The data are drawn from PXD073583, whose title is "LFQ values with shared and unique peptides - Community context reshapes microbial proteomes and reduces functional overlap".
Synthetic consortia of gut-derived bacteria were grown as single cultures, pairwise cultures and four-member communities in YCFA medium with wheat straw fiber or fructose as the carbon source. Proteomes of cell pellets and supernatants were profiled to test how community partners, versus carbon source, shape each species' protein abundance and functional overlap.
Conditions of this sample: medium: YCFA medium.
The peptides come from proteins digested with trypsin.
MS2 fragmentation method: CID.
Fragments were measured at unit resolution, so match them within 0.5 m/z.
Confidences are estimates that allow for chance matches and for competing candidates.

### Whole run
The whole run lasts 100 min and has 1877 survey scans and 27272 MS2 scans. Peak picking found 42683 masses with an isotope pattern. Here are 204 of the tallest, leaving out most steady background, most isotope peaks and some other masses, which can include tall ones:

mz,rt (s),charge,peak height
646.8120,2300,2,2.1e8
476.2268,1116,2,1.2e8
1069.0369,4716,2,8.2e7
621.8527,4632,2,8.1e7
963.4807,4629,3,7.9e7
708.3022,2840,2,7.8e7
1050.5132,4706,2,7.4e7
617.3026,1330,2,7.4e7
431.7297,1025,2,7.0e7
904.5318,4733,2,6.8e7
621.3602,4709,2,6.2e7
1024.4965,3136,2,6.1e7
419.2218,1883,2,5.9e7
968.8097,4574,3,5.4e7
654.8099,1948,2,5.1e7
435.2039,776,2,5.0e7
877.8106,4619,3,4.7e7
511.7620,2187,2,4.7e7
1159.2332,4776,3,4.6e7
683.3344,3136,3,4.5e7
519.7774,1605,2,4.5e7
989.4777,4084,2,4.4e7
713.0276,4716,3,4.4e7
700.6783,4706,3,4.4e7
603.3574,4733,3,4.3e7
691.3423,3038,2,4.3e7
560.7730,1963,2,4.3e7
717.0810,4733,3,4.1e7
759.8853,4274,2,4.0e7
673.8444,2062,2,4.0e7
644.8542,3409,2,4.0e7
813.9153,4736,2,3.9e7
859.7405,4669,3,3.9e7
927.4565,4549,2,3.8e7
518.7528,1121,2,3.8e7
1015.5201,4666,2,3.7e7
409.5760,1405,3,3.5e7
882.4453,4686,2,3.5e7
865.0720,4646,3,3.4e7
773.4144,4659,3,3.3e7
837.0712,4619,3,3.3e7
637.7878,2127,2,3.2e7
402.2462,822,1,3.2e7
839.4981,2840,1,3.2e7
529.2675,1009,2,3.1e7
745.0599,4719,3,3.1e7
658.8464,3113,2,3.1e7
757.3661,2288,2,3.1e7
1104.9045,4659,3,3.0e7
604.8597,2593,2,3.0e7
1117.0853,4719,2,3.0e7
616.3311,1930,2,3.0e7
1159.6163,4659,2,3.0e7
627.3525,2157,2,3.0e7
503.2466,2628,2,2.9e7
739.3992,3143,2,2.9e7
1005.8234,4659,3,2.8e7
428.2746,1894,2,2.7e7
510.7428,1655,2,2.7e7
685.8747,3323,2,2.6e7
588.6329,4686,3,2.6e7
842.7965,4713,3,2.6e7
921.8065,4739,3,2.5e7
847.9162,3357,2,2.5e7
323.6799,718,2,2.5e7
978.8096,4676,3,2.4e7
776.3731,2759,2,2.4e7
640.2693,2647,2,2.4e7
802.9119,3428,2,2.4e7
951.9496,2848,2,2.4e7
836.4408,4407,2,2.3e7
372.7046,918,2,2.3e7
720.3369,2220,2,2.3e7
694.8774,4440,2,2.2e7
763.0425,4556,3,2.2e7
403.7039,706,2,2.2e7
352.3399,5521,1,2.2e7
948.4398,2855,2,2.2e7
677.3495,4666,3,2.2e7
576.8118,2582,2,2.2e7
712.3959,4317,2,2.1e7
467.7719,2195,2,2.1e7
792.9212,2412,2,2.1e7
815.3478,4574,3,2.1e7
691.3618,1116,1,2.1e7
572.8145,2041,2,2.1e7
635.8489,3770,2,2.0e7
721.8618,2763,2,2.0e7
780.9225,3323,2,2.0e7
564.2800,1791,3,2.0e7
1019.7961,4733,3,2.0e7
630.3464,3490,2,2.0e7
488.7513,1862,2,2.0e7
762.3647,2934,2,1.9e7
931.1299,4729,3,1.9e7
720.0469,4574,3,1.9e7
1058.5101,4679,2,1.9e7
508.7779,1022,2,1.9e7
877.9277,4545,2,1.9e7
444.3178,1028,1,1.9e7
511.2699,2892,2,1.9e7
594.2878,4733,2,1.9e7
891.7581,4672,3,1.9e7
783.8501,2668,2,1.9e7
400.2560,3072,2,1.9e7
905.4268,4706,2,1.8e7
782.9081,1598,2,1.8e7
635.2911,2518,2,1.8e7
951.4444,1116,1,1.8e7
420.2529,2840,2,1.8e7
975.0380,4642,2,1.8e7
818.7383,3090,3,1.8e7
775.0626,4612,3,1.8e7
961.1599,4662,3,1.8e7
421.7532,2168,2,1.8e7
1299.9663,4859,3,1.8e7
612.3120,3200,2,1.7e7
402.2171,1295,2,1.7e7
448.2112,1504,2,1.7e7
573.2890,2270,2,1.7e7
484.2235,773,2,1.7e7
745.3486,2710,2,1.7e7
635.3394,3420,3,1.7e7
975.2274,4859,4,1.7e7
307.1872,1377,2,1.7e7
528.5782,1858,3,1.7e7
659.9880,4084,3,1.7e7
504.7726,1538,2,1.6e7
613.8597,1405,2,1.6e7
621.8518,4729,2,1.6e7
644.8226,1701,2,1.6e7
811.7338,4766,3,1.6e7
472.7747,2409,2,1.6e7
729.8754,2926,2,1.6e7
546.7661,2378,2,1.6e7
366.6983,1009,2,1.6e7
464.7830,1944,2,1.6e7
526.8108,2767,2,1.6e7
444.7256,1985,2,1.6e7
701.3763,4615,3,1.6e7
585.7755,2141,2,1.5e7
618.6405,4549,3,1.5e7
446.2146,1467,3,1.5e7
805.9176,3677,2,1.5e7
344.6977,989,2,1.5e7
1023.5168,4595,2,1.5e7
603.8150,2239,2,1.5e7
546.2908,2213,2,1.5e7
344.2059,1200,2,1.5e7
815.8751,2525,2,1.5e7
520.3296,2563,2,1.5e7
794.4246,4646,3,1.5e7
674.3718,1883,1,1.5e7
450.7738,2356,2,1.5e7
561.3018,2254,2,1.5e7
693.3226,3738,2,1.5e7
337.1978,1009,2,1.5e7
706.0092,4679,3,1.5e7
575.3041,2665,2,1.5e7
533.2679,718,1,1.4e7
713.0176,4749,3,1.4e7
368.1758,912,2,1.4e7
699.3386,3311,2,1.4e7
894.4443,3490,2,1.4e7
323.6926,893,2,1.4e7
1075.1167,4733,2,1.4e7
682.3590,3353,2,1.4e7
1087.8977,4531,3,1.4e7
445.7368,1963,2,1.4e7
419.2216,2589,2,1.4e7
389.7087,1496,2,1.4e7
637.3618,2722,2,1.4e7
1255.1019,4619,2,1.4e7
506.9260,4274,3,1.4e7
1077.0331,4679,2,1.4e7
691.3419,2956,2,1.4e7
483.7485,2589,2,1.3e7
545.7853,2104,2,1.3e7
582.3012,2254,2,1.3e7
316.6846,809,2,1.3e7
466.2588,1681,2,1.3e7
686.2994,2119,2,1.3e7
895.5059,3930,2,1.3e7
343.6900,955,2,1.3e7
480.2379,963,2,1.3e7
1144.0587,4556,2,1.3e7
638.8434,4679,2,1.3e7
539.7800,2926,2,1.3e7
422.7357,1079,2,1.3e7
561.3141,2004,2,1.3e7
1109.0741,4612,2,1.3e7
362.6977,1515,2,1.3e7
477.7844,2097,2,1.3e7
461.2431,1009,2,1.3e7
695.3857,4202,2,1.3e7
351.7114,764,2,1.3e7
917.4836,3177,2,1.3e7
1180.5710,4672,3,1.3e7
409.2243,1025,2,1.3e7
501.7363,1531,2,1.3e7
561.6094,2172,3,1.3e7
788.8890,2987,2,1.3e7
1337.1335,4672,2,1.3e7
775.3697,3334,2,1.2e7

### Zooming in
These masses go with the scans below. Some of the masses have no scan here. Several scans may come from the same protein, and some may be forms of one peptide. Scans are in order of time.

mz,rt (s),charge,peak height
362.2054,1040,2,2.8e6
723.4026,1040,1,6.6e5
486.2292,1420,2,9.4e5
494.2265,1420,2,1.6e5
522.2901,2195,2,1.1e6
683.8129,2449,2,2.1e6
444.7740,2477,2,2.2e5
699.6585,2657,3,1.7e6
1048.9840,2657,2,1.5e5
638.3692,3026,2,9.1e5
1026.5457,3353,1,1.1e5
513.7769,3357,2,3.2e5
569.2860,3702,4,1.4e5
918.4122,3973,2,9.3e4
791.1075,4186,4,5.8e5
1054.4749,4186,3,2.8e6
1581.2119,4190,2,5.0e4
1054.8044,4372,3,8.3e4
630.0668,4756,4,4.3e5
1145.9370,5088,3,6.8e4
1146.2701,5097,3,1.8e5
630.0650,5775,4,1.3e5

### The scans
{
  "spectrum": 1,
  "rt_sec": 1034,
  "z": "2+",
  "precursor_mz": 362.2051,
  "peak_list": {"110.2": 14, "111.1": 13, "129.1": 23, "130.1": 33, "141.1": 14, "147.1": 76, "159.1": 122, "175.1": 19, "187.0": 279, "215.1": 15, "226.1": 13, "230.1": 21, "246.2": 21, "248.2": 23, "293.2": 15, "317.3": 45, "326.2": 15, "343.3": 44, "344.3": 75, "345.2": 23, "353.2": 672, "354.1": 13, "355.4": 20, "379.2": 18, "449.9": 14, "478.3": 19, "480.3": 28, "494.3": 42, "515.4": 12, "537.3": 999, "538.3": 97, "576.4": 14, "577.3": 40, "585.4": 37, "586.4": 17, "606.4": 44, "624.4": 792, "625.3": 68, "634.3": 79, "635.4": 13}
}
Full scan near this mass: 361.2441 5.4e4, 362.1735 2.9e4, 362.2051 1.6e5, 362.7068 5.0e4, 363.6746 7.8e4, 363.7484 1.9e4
Potential peptides:
- VSGYAVK [0.99]
From: Formate acetyltransferase (SAMN02745229_02783, A0A1M5ZWD1, Butyrivibrio fibrisolvens)
Ion assignments: 537.3 = y5+; 624.4 = y6+; 353.2 = p-H2O++; 187.0 = b2+; 159.1 = a2+; 538.3 = y5+ 13C; 147.1 = y1+; 625.3 = y6+ 13C; 317.3 = y3+; 606.4 = y6-H2O+; 577.3 = b6+; 130.1 = y1-NH3+; 480.3 = y4+; 129.1 = y1-H2O+; 246.2 = y2+; 478.3 = b5+

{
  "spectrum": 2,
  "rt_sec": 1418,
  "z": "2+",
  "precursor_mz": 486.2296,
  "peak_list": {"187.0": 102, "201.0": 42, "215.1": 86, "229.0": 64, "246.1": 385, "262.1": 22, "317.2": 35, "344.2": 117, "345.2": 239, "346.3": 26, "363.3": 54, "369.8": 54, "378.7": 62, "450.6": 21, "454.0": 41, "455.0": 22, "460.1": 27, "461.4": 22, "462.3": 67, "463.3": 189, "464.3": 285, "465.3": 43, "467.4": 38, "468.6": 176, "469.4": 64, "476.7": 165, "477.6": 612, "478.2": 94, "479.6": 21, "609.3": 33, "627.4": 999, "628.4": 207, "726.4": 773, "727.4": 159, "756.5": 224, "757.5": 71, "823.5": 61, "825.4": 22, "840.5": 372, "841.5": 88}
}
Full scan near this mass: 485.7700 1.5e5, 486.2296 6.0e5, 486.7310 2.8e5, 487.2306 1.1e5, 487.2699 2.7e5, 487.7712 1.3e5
Potential peptides:
- MNVYTTDK [0.99]
From: Elongation factor G (SAMN02745229_02341, A0A1M5ZJ88, Butyrivibrio fibrisolvens)
Ion assignments: 627.4 = y5+; 726.4 = y6+; 477.6 = p-H2O++; 246.1 = b2+; 840.5 = y7+; 464.3 = y4+; 345.2 = b3+; 628.4 = y5+ 13C; 727.4 = y6+ 13C; 841.5 = y7+ 13C; 229.0 = b2-NH3+; 823.5 = y7-NH3+; 363.3 = y3+; 465.3 = y4+ 13C; 317.2 = a3+; 609.3 = b5+; 825.4 = b7+; 262.1 = y2+

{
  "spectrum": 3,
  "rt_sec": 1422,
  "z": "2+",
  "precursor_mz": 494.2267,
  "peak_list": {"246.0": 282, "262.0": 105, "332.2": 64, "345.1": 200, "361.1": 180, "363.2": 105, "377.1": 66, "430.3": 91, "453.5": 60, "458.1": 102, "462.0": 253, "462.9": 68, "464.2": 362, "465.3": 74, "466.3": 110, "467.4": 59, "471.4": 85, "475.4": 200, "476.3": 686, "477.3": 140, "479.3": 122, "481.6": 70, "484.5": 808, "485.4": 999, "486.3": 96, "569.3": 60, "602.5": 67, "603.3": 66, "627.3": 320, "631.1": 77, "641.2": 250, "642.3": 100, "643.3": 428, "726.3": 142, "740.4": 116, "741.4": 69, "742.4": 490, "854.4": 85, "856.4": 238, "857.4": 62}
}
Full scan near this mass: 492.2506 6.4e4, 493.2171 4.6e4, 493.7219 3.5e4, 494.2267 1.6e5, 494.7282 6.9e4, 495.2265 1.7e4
Against scan 2, the neutral mass is about 15.99 Da heavier. Recurring here: scan 2's y3+, y4+ and y5+. Shifted by that mass: scan 2's b3+ to 361.1.
Potential peptides:
- M[Oxidation]NVYTTDK [0.99]
From: Elongation factor G (SAMN02745229_02341, A0A1M5ZJ88, Butyrivibrio fibrisolvens)
Ion assignments: 485.4 = p-H2O++; 464.2 = y4+; 627.3 = y5+; 345.1 = y3-H2O+; 361.1 = b3+; 726.3 = y6+ or b6+; 262.0 = b2+ or y2+; 363.2 = y3+; 465.3 = y4+ 13C

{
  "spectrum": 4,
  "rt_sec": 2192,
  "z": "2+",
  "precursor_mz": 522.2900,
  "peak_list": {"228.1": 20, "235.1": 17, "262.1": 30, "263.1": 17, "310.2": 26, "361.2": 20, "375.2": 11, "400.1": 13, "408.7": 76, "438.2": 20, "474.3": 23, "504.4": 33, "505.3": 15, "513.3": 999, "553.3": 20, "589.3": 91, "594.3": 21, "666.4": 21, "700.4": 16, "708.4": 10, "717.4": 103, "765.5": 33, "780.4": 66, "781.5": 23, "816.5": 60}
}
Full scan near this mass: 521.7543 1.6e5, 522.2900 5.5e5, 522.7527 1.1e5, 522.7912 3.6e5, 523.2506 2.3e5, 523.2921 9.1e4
Potential peptides:
- QVVQDLVDK [0.99]
From: Elongation factor G (SAMN02745229_02341, A0A1M5ZJ88, Butyrivibrio fibrisolvens)
Ion assignments: 513.3 = p-H2O++; 717.4 = y6+; 589.3 = y5+; 408.7 = y7++; 816.5 = y7+; 765.5 = b7-NH3+; 262.1 = y2+; 310.2 = b3-NH3+; 474.3 = y4+; 666.4 = b6-NH3+; 228.1 = b2+; 361.2 = y3+

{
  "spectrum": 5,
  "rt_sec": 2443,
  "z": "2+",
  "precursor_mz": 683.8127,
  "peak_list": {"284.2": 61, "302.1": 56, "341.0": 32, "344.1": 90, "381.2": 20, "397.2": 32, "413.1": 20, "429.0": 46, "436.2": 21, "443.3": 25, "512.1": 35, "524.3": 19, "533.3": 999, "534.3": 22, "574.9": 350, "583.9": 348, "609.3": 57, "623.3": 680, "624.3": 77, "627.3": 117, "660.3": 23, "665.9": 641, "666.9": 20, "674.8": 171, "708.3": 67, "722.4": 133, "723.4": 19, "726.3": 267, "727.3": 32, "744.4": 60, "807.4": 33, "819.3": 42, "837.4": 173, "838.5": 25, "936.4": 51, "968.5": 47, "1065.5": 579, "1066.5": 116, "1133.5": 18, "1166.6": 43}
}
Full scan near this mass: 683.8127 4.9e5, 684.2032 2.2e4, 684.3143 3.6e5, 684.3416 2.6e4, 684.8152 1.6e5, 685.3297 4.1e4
Potential peptides:
- EATPMDVPEYSK [0.99]
From: Elongation factor G (SAMN02745229_02341, A0A1M5ZJ88, Butyrivibrio fibrisolvens)
Ion assignments: 533.3 = y9++; 623.3 = y5+; 1065.5 = y9+; 574.9 = y10-H2O++; 583.9 = y10++; 726.3 = b7-H2O+; 837.4 = y7+; 674.8 = p-H2O++; 722.4 = y6+; 627.3 = b6-H2O+; 1066.5 = y9+ 13C; 624.3 = y5+ 13C; 284.2 = b3-H2O+; 744.4 = b7+; 302.1 = b3+; 968.5 = y8+; 1166.6 = y10+; 512.1 = b5-H2O+; 397.2 = y3+; 838.5 = y7+ 13C; 381.2 = b4-H2O+; 723.4 = y6+ 13C; 1133.5 = b10+

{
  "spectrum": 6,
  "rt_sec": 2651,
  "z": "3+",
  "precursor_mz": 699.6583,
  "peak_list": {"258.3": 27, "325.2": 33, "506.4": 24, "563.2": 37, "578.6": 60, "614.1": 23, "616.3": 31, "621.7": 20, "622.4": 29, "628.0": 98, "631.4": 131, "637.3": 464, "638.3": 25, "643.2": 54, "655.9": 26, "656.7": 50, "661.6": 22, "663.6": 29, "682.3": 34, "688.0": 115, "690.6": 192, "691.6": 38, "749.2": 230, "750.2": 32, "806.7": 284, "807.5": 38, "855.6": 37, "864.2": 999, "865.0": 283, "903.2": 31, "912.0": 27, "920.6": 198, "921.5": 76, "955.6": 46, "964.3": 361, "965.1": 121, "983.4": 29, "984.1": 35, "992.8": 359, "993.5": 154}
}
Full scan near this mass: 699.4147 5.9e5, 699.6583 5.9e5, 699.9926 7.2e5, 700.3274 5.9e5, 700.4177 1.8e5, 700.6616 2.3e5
Potential peptides:
- LGSIDDGNTVSDFDKEEQK [0.99]
From: Elongation factor G (SAMN02745229_02341, A0A1M5ZJ88, Butyrivibrio fibrisolvens)
Ion assignments: 864.2 = y15++; 964.3 = y17++; 992.8 = y18++; 806.7 = y14++; 749.2 = y13++; 920.6 = y16++; 563.2 = y9++; 663.6 = y11++

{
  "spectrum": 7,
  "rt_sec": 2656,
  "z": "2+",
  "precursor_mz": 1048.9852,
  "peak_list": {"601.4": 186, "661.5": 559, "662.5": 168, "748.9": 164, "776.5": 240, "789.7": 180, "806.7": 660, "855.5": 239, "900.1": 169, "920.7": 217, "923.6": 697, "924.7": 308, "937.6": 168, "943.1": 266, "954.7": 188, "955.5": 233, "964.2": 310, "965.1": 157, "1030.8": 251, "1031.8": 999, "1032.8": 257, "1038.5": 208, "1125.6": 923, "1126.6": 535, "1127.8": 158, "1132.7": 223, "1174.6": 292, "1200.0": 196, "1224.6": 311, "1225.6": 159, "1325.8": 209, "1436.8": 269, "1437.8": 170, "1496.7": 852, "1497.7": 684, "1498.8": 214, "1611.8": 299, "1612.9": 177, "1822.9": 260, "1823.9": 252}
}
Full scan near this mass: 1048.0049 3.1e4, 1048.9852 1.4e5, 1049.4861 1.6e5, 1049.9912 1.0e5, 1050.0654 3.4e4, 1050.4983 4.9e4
Same neutral mass as scan 6, in a different charge state and at about the same time. Shared peaks include scan 6's y13++, y14++, y16++ and y17++.
Potential peptides:
- LGSIDDGNTVSDFDKEEQK [0.99]
From: Elongation factor G (SAMN02745229_02341, A0A1M5ZJ88, Butyrivibrio fibrisolvens)
Ion assignments: 1125.6 = y9+; 1496.7 = y13+; 923.6 = y7+; 1497.7 = y13+ 13C; 806.7 = y14++; 661.5 = y5+; 1126.6 = y9+ 13C; 1224.6 = y10+; 964.2 = y17++; 924.7 = y7+ 13C; 1611.8 = y14+; 1174.6 = b12+; 1436.8 = b14+; 1822.9 = b17+; 1823.9 = b17+ 13C; 776.5 = y6+; 855.5 = b9-H2O+; 955.5 = b10-NH3+; 920.7 = y16++; 1325.8 = y11+; 1038.5 = y8+; 601.4 = b6+; 1612.9 = y14+ 13C; 1437.8 = b14+ 13C; 662.5 = y5+ 13C; 748.9 = y13++; 1225.6 = y10+ 13C

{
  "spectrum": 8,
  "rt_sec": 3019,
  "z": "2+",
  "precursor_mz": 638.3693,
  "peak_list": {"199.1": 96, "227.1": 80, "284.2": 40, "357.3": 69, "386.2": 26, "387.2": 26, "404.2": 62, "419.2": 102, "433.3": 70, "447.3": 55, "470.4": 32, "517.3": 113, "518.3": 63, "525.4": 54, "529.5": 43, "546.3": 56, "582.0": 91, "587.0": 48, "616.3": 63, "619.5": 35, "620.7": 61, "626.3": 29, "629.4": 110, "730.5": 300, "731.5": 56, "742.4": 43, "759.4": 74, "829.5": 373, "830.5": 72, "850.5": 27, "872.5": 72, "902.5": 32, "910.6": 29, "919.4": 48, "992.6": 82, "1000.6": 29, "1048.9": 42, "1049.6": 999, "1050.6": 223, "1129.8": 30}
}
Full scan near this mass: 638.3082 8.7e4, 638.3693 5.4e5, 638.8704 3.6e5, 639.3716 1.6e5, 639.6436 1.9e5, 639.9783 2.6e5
Potential peptides:
- LIGYVNVIQEK [0.99]
From: Elongation factor G (SAMN02745229_02341, A0A1M5ZJ88, Butyrivibrio fibrisolvens)
Ion assignments: 1049.6 = y9+; 829.5 = y7+; 730.5 = y6+; 1050.6 = y9+ 13C; 517.3 = y4+; 629.4 = p-H2O++; 419.2 = a4+; 199.1 = a2+; 582.0 = y10++; 992.6 = y8+; 227.1 = b2+; 759.4 = b7+; 830.5 = y7+ 13C; 872.5 = b8+; 616.3 = y5+; 404.2 = y3+; 546.3 = b5+; 447.3 = b4+; 525.4 = y9++; 742.4 = b7-NH3+; 284.2 = b3+; 1129.8 = b10+; 1000.6 = b9+; 386.2 = y3-H2O+

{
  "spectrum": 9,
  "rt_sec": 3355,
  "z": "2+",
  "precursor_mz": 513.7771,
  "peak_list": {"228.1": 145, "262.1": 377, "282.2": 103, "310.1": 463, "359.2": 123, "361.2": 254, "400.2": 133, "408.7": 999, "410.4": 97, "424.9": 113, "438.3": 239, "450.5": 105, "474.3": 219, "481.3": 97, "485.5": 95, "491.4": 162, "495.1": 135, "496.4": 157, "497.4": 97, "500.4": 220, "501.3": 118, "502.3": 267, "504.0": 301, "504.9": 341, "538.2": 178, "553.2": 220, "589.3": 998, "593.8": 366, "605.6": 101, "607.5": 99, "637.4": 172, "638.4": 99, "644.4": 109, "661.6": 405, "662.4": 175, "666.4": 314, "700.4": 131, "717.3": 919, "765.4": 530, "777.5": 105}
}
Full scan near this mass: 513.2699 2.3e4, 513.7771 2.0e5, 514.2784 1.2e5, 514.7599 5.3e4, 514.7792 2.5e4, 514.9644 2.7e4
Relative to scan 4, this peptide measures about 17.03 Da lighter. The peaks in common include scan 4's y2+, y3+, y4+, y5+, y6+ and y7++.
Potential peptides:
- [Gln->pyro-Glu]-QVVQDLVDK [0.99]
From: Elongation factor G (SAMN02745229_02341, A0A1M5ZJ88, Butyrivibrio fibrisolvens)
Ion assignments: 408.7 = y7++; 589.3 = y5+; 717.3 = y6+; 765.4 = b7+; 310.1 = b3+; 262.1 = y2+; 504.9 = p-H2O++; 666.4 = b6+; 361.2 = y3+; 438.3 = b4+; 553.2 = b5+; 474.3 = y4+; 359.2 = y6++; 282.2 = a3+

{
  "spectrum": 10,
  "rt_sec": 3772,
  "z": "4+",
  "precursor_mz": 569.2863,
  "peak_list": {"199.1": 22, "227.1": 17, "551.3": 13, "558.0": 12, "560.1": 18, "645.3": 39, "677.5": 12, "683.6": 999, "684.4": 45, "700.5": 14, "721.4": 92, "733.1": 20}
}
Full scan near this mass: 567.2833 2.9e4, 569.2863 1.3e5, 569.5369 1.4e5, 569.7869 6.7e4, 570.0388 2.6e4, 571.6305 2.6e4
Potential peptides:
- LIDAMEHPEKPEYANFTIR [0.90]
From: Formate acetyltransferase (SAMN02745229_02783, A0A1M5ZWD1, Butyrivibrio fibrisolvens)
Ion assignments: 683.6 = y17+++; 721.4 = y6+; 199.1 = a2+

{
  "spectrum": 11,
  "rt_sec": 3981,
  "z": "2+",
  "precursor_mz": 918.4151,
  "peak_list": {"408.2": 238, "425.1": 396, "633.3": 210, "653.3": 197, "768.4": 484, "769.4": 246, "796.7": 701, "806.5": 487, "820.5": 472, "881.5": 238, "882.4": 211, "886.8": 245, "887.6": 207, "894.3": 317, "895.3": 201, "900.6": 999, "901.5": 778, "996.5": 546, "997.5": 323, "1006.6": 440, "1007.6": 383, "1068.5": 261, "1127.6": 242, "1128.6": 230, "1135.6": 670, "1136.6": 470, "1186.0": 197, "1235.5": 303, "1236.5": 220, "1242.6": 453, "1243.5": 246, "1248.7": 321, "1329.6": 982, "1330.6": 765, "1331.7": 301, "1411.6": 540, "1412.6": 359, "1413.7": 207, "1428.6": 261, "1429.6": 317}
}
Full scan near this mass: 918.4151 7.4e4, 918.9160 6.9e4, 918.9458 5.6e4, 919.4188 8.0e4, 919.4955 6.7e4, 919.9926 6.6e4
Potential peptides:
- MIYVSDMDIDEVSYR [0.99]
From: Elongation factor G (SAMN02745229_02341, A0A1M5ZJ88, Butyrivibrio fibrisolvens)
Ion assignments: 1329.6 = y11+; 1330.6 = y11+ 13C; 796.7 = y13++; 996.5 = y8+; 1411.6 = b12+; 768.4 = y6+; 1242.6 = y10+; 425.1 = y3+; 1412.6 = b12+ 13C; 997.5 = y8+ 13C; 1068.5 = b9+; 1428.6 = y12+; 1243.5 = y10+ 13C; 769.4 = y6+ 13C; 1127.6 = y9+; 408.2 = b3+; 881.5 = y7+; 653.3 = y5+

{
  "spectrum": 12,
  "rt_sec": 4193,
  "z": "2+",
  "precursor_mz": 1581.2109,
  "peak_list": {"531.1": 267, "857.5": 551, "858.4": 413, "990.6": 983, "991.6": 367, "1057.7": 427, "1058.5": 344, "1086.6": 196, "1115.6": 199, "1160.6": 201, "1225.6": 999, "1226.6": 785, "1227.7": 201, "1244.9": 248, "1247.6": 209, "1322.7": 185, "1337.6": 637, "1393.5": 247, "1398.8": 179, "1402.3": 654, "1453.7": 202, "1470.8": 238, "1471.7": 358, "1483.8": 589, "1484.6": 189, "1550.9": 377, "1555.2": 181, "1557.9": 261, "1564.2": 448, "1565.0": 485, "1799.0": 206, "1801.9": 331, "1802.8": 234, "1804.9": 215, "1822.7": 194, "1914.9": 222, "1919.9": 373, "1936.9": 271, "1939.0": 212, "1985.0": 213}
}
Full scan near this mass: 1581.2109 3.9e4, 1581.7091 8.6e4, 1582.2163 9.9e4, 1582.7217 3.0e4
Potential peptides:
- VPYEWSLDGISNTQTMNPASLGHDDEER [0.90]
From: Formate acetyltransferase (SAMN02745229_02783, A0A1M5ZWD1, Butyrivibrio fibrisolvens)
Ion assignments: 1225.6 = y11+; 990.6 = b8+; 1226.6 = y11+ 13C; 1337.6 = y24++; 857.5 = y7+; 1057.7 = y9+; 991.6 = b8+ 13C; 1058.5 = y9+ 13C; 1936.9 = b17+; 1470.8 = y13+; 1914.9 = y17+; 1804.9 = b16-H2O+; 1985.0 = y18-NH3+; 1247.6 = b11+; 1453.7 = y13-NH3+; 1160.6 = b10+; 1086.6 = y20++; 1822.7 = b16+; 1322.7 = y12-NH3+

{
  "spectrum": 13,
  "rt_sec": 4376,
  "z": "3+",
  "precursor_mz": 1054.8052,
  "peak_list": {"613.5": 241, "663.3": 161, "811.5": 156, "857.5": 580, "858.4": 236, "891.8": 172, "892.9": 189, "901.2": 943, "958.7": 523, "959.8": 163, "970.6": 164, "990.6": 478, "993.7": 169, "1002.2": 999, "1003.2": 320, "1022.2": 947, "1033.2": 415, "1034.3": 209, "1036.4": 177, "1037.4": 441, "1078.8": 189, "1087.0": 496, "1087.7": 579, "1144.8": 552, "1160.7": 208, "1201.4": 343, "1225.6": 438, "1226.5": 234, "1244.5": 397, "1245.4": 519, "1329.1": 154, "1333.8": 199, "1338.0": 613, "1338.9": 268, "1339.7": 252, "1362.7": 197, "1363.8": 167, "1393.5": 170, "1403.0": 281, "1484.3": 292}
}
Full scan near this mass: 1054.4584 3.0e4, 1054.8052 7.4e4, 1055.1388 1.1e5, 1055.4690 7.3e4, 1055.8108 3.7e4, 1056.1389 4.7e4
Against scan 12, the neutral mass is about 0.99 Da heavier. The peaks in common include that scan's b8+, b10+, y7+, y11+, y20++ and y24++.
Potential peptides:
- VPYEWSLDGISN[Deamidated]TQTMNPASLGHDDEER [0.60]
- VPYEWSLDGISNTQ[Deamidated]TMNPASLGHDDEER [0.15]
- VPYEWSLDGISNTQTMN[Deamidated]PASLGHDDEER [0.10]
From: Formate acetyltransferase (SAMN02745229_02783, A0A1M5ZWD1, Butyrivibrio fibrisolvens)
Ion assignments (best match): 1002.2 = y18++; 1022.2 = y27+++; 901.2 = y16++; 1338.0 = y24++; 857.5 = y7+; 1144.8 = y21++; 958.7 = y17++; 1087.0 = y20++; 990.6 = b8+; 1225.6 = y11+; 1244.5 = y23++; 1201.4 = y22++; 613.5 = y11++; 858.4 = y7+ 13C; 1226.5 = y11+ 13C; 1160.7 = b10+; 1362.7 = b12+; 1363.8 = b12+ 13C; 970.6 = y8+; 663.3 = y5+

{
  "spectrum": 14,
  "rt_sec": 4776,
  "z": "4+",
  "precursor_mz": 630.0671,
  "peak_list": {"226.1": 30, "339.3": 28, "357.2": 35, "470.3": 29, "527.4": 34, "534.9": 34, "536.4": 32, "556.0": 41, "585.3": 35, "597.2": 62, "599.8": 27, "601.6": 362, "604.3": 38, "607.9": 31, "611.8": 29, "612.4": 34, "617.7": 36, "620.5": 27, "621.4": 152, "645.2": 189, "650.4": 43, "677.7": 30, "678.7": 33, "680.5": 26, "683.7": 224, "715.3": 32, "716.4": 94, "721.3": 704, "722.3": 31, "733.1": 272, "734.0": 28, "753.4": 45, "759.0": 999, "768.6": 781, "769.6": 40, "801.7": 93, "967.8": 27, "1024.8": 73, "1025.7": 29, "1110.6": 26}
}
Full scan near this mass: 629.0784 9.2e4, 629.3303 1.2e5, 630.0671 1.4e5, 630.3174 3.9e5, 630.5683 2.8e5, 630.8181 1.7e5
Potential peptides:
- DKLIDAMEHPEKPEYANFTIR [0.99]
From: Formate acetyltransferase (SAMN02745229_02783, A0A1M5ZWD1, Butyrivibrio fibrisolvens)
Ion assignments: 759.0 = y19+++; 721.3 = y6+; 733.1 = y12++; 683.7 = y17+++; 645.2 = y16+++; 621.4 = y15+++; 801.7 = y13++ or y20+++; 1024.8 = y17++; 650.4 = y5+; 556.0 = y9++; 357.2 = b3+; 585.3 = b5+; 527.4 = b9++; 536.4 = y4+; 722.3 = y6+ 13C; 226.1 = b2-H2O+; 470.3 = b4+; 339.3 = b3-H2O+; 1110.6 = y9+

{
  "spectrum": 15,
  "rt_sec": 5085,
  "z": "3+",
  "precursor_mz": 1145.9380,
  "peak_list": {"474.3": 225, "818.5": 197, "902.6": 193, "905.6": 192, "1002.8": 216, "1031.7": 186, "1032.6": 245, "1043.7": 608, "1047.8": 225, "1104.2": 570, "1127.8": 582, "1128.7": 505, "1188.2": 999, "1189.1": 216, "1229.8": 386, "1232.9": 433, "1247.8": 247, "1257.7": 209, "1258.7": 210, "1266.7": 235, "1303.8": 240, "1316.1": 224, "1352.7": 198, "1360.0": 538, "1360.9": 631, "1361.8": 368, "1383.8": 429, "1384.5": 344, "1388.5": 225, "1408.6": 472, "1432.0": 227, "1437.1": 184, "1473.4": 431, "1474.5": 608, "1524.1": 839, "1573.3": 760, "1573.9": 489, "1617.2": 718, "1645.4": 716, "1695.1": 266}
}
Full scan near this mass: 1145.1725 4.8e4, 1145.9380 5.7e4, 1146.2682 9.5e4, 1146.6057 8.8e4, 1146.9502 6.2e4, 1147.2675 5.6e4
Potential peptides:
- INILDTPGFFDFVGEVEEAISVADAAIIVVSGK [0.60]
From: Elongation factor G (SAMN02745229_02341, A0A1M5ZJ88, Butyrivibrio fibrisolvens), if the peptide is right
Ion assignments: 1188.2 = b22-H2O++; 1524.1 = b29++; 1573.3 = b30++; 1617.2 = b31++; 1645.4 = b32++; 1360.9 = b26++; 1043.7 = y11+; 1474.5 = b28++; 1104.2 = b20++; 1232.9 = b23++ or y24++; 1383.8 = y27++; 1229.8 = y13+; 1047.8 = b19++

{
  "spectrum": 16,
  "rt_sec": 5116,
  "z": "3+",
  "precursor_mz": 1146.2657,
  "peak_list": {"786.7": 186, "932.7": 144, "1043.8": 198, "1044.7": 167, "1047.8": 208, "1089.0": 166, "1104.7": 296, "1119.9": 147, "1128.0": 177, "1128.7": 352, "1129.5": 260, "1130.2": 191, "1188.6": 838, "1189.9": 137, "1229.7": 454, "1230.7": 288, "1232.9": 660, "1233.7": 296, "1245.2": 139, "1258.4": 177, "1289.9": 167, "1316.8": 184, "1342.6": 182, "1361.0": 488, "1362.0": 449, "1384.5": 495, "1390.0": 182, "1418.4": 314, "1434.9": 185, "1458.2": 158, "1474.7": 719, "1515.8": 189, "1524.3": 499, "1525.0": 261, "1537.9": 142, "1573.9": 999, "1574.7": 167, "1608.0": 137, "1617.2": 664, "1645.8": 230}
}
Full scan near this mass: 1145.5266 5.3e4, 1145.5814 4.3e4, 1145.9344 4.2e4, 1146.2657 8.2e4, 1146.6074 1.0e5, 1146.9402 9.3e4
Potential peptides: unidentified

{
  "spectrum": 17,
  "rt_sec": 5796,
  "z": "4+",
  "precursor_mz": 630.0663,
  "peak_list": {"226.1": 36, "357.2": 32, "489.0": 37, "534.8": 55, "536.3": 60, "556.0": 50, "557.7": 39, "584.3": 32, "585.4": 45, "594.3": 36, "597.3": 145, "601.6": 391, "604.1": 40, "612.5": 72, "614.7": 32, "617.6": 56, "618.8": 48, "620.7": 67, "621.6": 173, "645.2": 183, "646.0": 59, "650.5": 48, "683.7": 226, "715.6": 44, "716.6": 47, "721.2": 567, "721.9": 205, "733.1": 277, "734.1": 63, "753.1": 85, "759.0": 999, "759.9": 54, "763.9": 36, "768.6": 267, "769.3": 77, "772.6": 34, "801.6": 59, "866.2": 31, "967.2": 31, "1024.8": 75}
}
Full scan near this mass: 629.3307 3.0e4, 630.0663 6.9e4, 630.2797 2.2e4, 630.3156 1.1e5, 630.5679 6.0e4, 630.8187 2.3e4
Same precursor as scan 14, but 17 min later. Shared peaks include that scan's b5+, y4+, y5+, y6+, y12++, y15+++, y16+++ and y19+++.
Potential peptides:
- DKLIDAMEHPEKPEYANFTIR [0.99]
From: Formate acetyltransferase (SAMN02745229_02783, A0A1M5ZWD1, Butyrivibrio fibrisolvens)
Ion assignments: 759.0 = y19+++; 721.2 = y6+; 733.1 = y12++; 645.2 = y16+++; 621.6 = y15+++; 753.1 = b13++; 769.3 = b7-H2O+; 536.3 = y4+; 650.5 = y5+; 585.4 = b5+; 226.1 = b2-H2O+; 357.2 = b3+; 967.2 = y16++

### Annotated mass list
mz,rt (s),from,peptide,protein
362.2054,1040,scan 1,VSGYAVK,Formate acetyltransferase (A0A1M5ZWD1)
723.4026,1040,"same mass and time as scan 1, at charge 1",VSGYAVK,Formate acetyltransferase (A0A1M5ZWD1)
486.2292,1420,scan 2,MNVYTTDK,Elongation factor G (A0A1M5ZJ88)
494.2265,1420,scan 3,M[Oxidation]NVYTTDK,Elongation factor G (A0A1M5ZJ88)
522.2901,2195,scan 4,QVVQDLVDK,Elongation factor G (A0A1M5ZJ88)
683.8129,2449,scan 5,EATPMDVPEYSK,Elongation factor G (A0A1M5ZJ88)
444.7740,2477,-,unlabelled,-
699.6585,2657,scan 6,LGSIDDGNTVSDFDKEEQK,Elongation factor G (A0A1M5ZJ88)
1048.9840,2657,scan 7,LGSIDDGNTVSDFDKEEQK,Elongation factor G (A0A1M5ZJ88)
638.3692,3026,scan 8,LIGYVNVIQEK,Elongation factor G (A0A1M5ZJ88)
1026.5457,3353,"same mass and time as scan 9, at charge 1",[Gln->pyro-Glu]-QVVQDLVDK,Elongation factor G (A0A1M5ZJ88)
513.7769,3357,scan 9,[Gln->pyro-Glu]-QVVQDLVDK,Elongation factor G (A0A1M5ZJ88)
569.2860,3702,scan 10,LIDAMEHPEKPEYANFTIR,Formate acetyltransferase (A0A1M5ZWD1)
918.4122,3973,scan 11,MIYVSDMDIDEVSYR,Elongation factor G (A0A1M5ZJ88)
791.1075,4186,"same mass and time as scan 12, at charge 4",VPYEWSLDGISNTQTMNPASLGHDDEER,Formate acetyltransferase (A0A1M5ZWD1)
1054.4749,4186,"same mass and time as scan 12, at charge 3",VPYEWSLDGISNTQTMNPASLGHDDEER,Formate acetyltransferase (A0A1M5ZWD1)
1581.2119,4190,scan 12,VPYEWSLDGISNTQTMNPASLGHDDEER,Formate acetyltransferase (A0A1M5ZWD1)
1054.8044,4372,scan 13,VPYEWSLDGISN[Deamidated]TQTMNPASLGHDDEER (site uncertain),Formate acetyltransferase (A0A1M5ZWD1)
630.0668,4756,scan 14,DKLIDAMEHPEKPEYANFTIR,Formate acetyltransferase (A0A1M5ZWD1)
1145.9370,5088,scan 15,INILDTPGFFDFVGEVEEAISVADAAIIVVSGK (uncertain),"Elongation factor G (A0A1M5ZJ88), if the peptide is right"
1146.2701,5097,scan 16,unlabelled,-
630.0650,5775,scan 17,DKLIDAMEHPEKPEYANFTIR,Formate acetyltransferase (A0A1M5ZWD1)

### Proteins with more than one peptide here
- Scans 1, 10, 12, 13, 14 and 17: 4 peptides of Formate acetyltransferase (SAMN02745229_02783, A0A1M5ZWD1, Butyrivibrio fibrisolvens). These scans cover residues 662-689 and 716-743 of its 764 residues.
- Scans 2, 3, 4, 5, 6, 7, 8, 9 and 11: 6 peptides of Elongation factor G (SAMN02745229_02341, A0A1M5ZJ88, Butyrivibrio fibrisolvens). These scans cover residues 1-8, 39-57, 130-153, 171-181 and 189-200 of its 697 residues. Scan 15 may belong here too.